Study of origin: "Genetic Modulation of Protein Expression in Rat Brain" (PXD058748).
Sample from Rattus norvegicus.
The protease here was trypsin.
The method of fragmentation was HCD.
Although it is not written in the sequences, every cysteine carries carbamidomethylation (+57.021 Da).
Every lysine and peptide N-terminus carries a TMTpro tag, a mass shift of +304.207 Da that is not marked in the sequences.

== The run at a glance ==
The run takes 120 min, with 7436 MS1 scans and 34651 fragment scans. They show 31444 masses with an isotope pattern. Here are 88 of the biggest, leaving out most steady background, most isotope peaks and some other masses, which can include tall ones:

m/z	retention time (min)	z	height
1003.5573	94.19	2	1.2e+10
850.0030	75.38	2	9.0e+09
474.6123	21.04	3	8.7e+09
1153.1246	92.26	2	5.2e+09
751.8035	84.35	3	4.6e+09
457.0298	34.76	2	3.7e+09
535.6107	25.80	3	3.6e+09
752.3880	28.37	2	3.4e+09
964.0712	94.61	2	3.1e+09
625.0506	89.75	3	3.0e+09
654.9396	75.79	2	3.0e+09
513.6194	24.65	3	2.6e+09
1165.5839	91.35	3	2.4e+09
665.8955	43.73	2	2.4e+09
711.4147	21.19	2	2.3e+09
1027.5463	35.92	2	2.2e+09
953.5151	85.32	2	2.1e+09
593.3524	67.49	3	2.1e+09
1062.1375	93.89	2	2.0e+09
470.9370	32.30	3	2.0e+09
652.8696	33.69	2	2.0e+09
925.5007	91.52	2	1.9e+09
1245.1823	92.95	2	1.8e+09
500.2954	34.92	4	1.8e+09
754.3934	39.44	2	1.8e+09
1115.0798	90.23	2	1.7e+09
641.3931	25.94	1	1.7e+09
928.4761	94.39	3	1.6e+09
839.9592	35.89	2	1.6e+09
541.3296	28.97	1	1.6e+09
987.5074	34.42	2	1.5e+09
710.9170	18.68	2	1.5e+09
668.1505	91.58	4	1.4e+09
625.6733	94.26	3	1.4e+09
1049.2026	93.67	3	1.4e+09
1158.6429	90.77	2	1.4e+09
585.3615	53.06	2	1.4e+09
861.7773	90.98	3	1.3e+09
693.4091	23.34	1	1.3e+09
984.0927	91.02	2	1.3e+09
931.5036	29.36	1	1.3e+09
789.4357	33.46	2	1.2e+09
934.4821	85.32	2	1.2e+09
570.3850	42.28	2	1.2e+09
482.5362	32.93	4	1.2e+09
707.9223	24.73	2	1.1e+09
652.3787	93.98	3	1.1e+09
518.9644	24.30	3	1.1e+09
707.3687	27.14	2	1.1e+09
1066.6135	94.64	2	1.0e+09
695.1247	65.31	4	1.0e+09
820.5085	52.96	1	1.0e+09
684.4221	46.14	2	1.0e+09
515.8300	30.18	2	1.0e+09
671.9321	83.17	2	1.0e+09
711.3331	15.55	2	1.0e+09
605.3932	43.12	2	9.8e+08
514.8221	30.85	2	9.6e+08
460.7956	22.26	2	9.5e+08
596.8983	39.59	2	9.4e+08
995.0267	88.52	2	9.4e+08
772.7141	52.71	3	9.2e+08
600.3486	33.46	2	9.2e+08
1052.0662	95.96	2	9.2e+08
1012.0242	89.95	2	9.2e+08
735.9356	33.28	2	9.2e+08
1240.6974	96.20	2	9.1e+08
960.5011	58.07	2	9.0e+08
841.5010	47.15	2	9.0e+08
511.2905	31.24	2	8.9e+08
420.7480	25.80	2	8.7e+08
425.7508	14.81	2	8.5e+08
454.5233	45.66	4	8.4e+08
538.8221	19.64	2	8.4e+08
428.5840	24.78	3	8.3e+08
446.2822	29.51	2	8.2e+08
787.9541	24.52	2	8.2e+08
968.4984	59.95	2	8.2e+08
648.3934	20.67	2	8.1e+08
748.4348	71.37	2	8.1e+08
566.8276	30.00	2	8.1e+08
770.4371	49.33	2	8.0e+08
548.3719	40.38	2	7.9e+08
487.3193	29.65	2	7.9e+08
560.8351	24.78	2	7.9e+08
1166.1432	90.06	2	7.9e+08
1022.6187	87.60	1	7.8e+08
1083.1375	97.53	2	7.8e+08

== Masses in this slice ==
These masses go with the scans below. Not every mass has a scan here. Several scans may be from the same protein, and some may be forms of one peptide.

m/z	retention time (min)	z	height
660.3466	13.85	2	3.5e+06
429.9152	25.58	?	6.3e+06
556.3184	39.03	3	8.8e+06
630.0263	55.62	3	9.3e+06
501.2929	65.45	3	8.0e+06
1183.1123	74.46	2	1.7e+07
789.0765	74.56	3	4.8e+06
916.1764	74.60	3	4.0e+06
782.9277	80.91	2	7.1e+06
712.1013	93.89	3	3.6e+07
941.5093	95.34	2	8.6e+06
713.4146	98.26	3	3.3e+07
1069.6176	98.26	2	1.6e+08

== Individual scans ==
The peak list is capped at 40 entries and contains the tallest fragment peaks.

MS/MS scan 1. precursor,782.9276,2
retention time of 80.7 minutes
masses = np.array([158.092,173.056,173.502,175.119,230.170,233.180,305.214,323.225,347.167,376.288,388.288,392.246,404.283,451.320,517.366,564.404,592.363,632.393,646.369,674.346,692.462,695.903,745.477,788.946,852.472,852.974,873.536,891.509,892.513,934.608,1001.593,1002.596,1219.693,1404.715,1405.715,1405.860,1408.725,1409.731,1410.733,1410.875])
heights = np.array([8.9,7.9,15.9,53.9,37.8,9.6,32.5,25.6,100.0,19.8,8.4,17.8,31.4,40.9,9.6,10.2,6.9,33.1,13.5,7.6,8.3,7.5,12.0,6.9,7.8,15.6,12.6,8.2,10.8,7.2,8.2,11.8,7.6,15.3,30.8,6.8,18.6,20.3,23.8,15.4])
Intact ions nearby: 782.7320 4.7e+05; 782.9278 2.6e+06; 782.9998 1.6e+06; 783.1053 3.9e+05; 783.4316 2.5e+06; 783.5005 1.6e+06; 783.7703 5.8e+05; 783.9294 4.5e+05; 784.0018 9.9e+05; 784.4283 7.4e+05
Peptide call: SLSLGEVLDGDR - probable, 90%
Source protein: Transmembrane 9 superfamily member 1 (Tm9sf1, Q66HF2)
Interpreted peaks:
158.092 → y1-NH3
175.119 → y1
305.214 → cleaved tag
347.167 → y3
392.246 → b1
592.363 → b3
674.346 → y6
891.509 → b6
Probable second peptide in the scan: VLDLQQIK, charge 2, m/z 783.00; its peaks: y1 451.320, b2 517.366, y2 564.404, b3 632.393, y3 692.462, b4 745.477, b5 873.536, b6 1001.593

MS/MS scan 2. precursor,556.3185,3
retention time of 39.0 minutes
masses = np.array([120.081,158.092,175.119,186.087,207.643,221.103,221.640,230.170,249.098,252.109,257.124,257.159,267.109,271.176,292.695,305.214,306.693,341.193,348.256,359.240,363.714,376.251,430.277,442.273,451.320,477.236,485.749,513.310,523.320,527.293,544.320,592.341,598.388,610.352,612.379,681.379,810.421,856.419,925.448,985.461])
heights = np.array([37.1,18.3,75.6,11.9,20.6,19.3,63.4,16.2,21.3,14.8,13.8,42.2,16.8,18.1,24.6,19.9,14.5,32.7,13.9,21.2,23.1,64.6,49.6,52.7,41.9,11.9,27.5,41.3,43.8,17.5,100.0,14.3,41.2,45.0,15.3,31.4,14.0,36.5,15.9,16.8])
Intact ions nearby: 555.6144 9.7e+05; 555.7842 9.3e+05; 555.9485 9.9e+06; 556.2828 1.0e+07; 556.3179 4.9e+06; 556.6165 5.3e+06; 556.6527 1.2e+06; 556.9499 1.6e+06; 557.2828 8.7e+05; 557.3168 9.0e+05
Peptide call: HAVNEDVFK - confident, 99%
Source protein: Scaffold attachment factor B2 (Safb2, A0A8I6AJV7)
Interpreted peaks:
120.081 → imm(F)
221.640 → b1²⁺
257.159 → b2²⁺
305.214 → cleaved tag
306.693 → b3²⁺
363.714 → b4²⁺
442.273 → b1
451.320 → y1
477.236 → b6-NH3²⁺
485.749 → b6²⁺
513.310 → b2
598.388 → y2
612.379 → b3
Probable second peptide in the scan: AFSMDEHNAALR, charge 3, m/z 555.95; its peaks: y1 175.119, y3 359.240, y4 430.277, b2 523.320, y5 544.320, b3 610.352, y6 681.379, y7 810.421, b5 856.419, y8 925.448, b6 985.461

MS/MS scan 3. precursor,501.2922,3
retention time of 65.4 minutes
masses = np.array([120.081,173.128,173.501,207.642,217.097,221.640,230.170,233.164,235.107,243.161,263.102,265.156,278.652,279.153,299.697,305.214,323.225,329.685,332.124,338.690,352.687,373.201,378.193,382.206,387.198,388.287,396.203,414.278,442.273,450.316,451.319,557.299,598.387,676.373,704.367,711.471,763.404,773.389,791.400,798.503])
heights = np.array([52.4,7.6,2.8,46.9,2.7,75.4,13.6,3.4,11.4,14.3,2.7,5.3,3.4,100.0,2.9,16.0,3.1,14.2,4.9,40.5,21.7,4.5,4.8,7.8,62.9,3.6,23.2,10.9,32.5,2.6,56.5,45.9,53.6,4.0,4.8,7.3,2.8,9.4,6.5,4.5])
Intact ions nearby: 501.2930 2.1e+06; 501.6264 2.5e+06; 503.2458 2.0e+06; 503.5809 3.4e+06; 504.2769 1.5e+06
Peptide call: HDFSLFK - confident, 99%
Source protein: Metal transporter (Cnnm1, A0A8I6G7K3)
Interpreted peaks:
120.081 → imm(F)
217.097 → internal FS-H2O
221.640 → b1²⁺
235.107 → internal FS
263.102 → internal DF
279.153 → b2²⁺
299.697 → y2²⁺
305.214 → cleaved tag
352.687 → b3²⁺
387.198 → b4-H2O²⁺
396.203 → b4²⁺
414.278 → a1
442.273 → b1
451.319 → y1
557.299 → b2
598.387 → y2
676.373 → a3
704.367 → b3
711.471 → y3
763.404 → a4
773.389 → b4-H2O
791.400 → b4
798.503 → y4

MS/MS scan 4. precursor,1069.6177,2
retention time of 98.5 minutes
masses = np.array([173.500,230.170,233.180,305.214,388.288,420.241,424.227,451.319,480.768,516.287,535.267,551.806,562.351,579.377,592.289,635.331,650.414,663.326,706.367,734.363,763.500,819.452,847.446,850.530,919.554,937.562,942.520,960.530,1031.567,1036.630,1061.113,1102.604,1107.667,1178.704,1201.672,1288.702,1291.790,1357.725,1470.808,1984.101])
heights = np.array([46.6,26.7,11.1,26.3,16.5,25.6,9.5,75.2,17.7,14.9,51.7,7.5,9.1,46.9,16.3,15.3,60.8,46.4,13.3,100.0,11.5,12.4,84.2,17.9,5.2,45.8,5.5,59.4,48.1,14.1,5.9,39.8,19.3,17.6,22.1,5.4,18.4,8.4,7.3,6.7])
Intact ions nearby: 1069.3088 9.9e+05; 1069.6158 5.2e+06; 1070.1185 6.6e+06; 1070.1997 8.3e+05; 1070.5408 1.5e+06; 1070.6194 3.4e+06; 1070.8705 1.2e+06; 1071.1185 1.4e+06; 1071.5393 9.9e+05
Peptide call: DDGAAILAAVSSIAQK - confident, 99%
Source protein: NADH-ubiquinone oxidoreductase 75 kDa subunit, mitochondrial (Ndufs1, Q66HF1)
Interpreted peaks:
305.214 → cleaved tag
420.241 → b1
451.319 → y1
535.267 → b2
562.351 → y2-NH3
579.377 → y2
592.289 → b3
635.331 → a4
650.414 → y3
663.326 → b4
706.367 → a5
734.363 → b5
763.500 → y4
819.452 → a6
847.446 → b6
850.530 → y5
919.554 → y6-H2O
937.562 → y6
942.520 → b7-H2O
960.530 → b7
1031.567 → b8
1036.630 → y7
1061.113 → prec-NH3²⁺
1102.604 → b9
1107.667 → y8
1178.704 → y9
1201.672 → b10
1288.702 → b11
1291.790 → y10
1357.725 → b12-H2O
1470.808 → b13-H2O

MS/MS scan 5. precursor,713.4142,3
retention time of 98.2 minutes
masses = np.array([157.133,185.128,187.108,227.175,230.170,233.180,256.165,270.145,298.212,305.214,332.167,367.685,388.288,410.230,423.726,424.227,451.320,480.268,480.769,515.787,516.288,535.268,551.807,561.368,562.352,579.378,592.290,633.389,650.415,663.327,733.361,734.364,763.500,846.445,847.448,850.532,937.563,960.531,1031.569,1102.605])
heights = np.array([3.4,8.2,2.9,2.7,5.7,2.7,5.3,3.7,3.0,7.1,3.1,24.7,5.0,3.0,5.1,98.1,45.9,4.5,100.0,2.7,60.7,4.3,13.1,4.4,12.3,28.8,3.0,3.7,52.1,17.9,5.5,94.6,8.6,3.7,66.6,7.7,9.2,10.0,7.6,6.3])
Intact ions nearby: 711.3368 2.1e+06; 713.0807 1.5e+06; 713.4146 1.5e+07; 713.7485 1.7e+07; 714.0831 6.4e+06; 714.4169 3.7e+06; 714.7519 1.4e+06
Same neutral mass as scan 4, in a different charge state and at about the same time. Shared peaks include that scan's b8, b9, y1, y2, y3, y4, y5 and y6.
Peptide call: DDGAAILAAVSSIAQK - confident, 99%
Source protein: NADH-ubiquinone oxidoreductase 75 kDa subunit, mitochondrial (Ndufs1, Q66HF1)
Interpreted peaks:
157.133 → internal AI-CO
185.128 → internal AI
187.108 → internal VS
227.175 → internal IL
256.165 → internal AAI
298.212 → internal AIL
305.214 → cleaved tag
451.320 → y1
535.268 → b2
561.368 → y2-H2O
562.352 → y2-NH3
579.378 → y2
592.290 → b3
633.389 → y3-NH3
650.415 → y3
663.327 → b4
734.364 → b5
763.500 → y4
847.448 → b6
850.532 → y5
937.563 → y6
960.531 → b7
1031.569 → b8
1102.605 → b9

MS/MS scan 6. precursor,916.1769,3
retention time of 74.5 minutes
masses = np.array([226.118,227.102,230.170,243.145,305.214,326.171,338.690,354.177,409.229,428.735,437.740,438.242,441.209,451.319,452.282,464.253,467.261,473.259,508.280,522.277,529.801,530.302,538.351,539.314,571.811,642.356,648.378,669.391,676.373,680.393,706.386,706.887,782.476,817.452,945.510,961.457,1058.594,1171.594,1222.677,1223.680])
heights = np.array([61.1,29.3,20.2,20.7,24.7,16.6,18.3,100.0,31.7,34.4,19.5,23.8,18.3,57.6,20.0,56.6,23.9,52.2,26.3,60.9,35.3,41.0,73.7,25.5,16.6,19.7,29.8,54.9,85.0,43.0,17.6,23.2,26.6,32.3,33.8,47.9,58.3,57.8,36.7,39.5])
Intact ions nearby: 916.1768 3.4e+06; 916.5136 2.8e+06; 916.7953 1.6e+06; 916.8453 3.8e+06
Peptide call: FSHPTALPQQIPSQQLMSK - confident, 99%
Source protein: La ribonucleoprotein 1, translational regulator (Larp1, A0A8I6GJC3)
Interpreted peaks:
226.118 → internal PQ
305.214 → cleaved tag
338.690 → b3²⁺
354.177 → internal PQQ
428.735 → b5-H2O²⁺
437.740 → b5²⁺
441.209 → internal PSQQ
451.319 → y1
452.282 → b1
464.253 → b6-H2O²⁺
467.261 → internal LPQQ
473.259 → b6²⁺
529.801 → b7²⁺
530.302 → b7²⁺ 13C
538.351 → y2
539.314 → b2
642.356 → b9²⁺
648.378 → a3
669.391 → y3
676.373 → b3
706.386 → b10²⁺
706.887 → b10²⁺ 13C
782.476 → y4
945.510 → b6
1058.594 → b7
1222.677 → y8
1223.680 → y8 13C

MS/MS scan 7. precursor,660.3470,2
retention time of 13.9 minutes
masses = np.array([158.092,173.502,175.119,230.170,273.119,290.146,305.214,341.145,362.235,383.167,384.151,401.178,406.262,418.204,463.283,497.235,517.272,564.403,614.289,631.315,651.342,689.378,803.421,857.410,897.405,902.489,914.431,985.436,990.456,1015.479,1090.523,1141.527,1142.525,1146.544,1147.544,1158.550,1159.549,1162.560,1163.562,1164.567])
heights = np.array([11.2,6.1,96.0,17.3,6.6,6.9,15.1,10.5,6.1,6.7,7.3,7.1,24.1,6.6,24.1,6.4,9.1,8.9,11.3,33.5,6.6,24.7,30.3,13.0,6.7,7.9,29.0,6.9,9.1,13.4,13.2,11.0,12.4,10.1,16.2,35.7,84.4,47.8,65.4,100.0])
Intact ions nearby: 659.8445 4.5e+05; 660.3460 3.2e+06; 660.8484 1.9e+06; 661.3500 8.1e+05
Peptide call: TGPENVQDR - confident, 99%
Source protein: E3 SUMO-protein ligase RanBP2 (Ranbp2, A0A8I5YC36)
Interpreted peaks:
158.092 → y1-NH3
175.119 → y1
273.119 → y2-NH3
290.146 → y2
305.214 → cleaved tag
341.145 → internal PEN
401.178 → y3-NH3
406.262 → b1
418.204 → y3
463.283 → b2
517.272 → y4
614.289 → y5-NH3
631.315 → y5
651.342 → prec-H2O²⁺
689.378 → b4
803.421 → b5
857.410 → y7
897.405 → y8-NH3
902.489 → b6
914.431 → y8

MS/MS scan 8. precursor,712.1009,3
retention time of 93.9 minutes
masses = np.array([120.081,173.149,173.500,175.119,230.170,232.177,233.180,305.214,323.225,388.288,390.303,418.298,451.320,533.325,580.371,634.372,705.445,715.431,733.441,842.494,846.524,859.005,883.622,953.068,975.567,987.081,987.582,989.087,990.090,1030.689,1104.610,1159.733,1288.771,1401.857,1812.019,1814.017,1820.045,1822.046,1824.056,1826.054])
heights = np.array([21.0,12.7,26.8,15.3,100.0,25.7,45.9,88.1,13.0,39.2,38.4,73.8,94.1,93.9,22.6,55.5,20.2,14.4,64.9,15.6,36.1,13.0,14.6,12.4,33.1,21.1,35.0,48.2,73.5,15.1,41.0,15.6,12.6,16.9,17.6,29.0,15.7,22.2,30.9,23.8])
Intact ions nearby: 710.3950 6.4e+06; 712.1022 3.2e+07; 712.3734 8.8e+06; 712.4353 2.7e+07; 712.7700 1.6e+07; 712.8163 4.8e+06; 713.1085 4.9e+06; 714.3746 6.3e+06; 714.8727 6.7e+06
Peptide call: LDTVLEEFKK - confident, 99%
Source protein: Metal transporter (Cnnm1, A0A8I6G7K3)
Interpreted peaks:
120.081 → imm(F)
305.214 → cleaved tag
390.303 → a1
418.298 → b1
451.320 → y1
533.325 → b2
580.371 → y4²⁺
634.372 → b3
705.445 → a4
715.431 → b4-H2O
733.441 → b4
842.494 → b9²⁺
846.524 → b5
859.005 → y9²⁺
883.622 → y2
975.567 → b6
1030.689 → y3
1104.610 → b7
1159.733 → y4
1288.771 → y5
1401.857 → y6

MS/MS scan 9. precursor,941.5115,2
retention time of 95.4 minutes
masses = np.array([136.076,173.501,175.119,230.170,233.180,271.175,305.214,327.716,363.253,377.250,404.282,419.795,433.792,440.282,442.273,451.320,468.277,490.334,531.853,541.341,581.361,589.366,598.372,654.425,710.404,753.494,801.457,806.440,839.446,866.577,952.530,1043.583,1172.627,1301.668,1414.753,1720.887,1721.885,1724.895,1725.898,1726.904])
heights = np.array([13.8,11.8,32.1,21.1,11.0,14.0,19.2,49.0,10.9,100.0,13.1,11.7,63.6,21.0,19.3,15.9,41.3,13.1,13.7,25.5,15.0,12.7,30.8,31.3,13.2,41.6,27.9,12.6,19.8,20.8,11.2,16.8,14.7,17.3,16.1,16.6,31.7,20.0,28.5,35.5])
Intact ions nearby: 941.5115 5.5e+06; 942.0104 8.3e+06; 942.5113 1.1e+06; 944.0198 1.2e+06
Peptide call: YIEELESQVAQLR - confident, 99%
Source protein: Similar to chromosome 13 open reading frame 7 (Predicted) (Obi1, A6HUB2)
Interpreted peaks:
136.076 → imm(Y)
175.119 → y1
271.175 → y2-NH3
305.214 → cleaved tag
440.282 → a1
468.277 → b1
581.361 → b2
710.404 → b3
801.457 → y7
839.446 → b4
952.530 → b5
1043.583 → y9
1172.627 → y10
1301.668 → y11
1414.753 → y12

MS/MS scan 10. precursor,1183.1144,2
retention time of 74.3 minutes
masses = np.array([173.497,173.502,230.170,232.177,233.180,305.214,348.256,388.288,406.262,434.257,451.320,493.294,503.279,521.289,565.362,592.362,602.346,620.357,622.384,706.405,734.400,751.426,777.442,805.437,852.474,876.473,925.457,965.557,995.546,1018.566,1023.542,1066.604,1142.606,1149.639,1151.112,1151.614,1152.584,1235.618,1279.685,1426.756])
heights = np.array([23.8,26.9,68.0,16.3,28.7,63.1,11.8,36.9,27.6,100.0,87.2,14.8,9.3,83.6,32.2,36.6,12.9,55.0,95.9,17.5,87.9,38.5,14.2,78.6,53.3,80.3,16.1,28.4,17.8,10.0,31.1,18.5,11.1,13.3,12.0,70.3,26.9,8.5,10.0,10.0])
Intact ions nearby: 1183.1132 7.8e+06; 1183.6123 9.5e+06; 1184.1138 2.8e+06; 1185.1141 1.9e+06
Peptide call: ESVNAAFEM[+15.9949]TLTEGNK - confident, 99%
Source protein: Enoyl-CoA hydratase, mitochondrial (Echs1, P14604)
Interpreted peaks:
305.214 → cleaved tag
406.262 → a1
434.257 → b1
451.320 → y1
493.294 → a2
503.279 → b2-H2O
521.289 → b2
565.362 → y2
592.362 → a3
602.346 → b3-H2O
620.357 → b3
622.384 → y3
706.405 → a4
734.400 → b4
751.426 → y4
777.442 → a5
805.437 → b5
852.474 → y5
876.473 → b6
965.557 → y6
995.546 → a7
1023.542 → b7
1066.604 → y7
1149.639 → y8-CH4SO
1151.112 → prec-CH4SO²⁺
1152.584 → b8
1235.618 → b9-CH4SO

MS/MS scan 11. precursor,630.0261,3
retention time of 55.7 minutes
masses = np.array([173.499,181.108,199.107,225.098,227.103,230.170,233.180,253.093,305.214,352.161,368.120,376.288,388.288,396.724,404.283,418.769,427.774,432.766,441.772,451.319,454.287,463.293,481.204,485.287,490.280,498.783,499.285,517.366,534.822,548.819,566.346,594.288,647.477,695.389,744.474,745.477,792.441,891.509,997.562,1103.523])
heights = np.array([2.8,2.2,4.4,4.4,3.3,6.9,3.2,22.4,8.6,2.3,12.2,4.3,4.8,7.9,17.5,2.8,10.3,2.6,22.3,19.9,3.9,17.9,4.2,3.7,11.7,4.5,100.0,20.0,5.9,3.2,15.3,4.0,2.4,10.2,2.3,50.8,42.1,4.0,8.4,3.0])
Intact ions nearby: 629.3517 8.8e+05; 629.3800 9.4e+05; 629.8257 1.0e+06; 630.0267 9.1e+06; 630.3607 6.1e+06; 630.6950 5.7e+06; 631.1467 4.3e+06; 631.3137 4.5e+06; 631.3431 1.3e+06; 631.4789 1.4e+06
Peptide call: VLLDHDVPEDK - confident, 99%
Source protein: Uridine-cytidine kinase (Uckl1, A0A8I6GA89)
Interpreted peaks:
199.107 → internal PE-CO
225.098 → internal DH-CO
227.103 → internal PE
253.093 → internal DH
305.214 → cleaved tag
352.161 → internal HDV
368.120 → internal DHD
376.288 → a1
396.724 → y4²⁺
404.283 → b1
432.766 → b5-H2O²⁺
441.772 → b5²⁺
451.319 → y1
481.204 → internal LDHD
490.280 → b6-H2O²⁺
499.285 → b6²⁺
517.366 → b2
548.819 → b7²⁺
566.346 → y2
695.389 → y3
745.477 → b4
792.441 → y4
891.509 → y5
997.562 → b6

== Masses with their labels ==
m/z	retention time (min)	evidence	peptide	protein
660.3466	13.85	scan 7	TGPENVQDR	Ranbp2
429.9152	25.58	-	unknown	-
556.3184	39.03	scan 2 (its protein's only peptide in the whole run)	HAVNEDVFK	Safb2 (rests on one peptide)
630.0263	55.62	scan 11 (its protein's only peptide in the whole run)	VLLDHDVPEDK	Uckl1 (rests on one peptide)
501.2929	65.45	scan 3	HDFSLFK	Cnnm1
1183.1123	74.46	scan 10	ESVNAAFEM[+15.9949]TLTEGNK	Echs1
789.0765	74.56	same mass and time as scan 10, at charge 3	ESVNAAFEM[+15.9949]TLTEGNK	Echs1
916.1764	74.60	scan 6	FSHPTALPQQIPSQQLMSK	Larp1
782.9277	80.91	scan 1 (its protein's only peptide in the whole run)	SLSLGEVLDGDR	Tm9sf1 (rests on one peptide)
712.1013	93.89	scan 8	LDTVLEEFKK	Cnnm1
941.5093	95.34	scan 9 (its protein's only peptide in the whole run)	YIEELESQVAQLR	Obi1 (rests on one peptide)
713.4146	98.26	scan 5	DDGAAILAAVSSIAQK	Ndufs1
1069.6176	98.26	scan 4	DDGAAILAAVSSIAQK	Ndufs1

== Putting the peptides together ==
- Scans 3 and 8: 2 peptides of Metal transporter (Cnnm1, A0A8I6G7K3). These scans cover residues 515-524 and 589-595 of its 970 residues.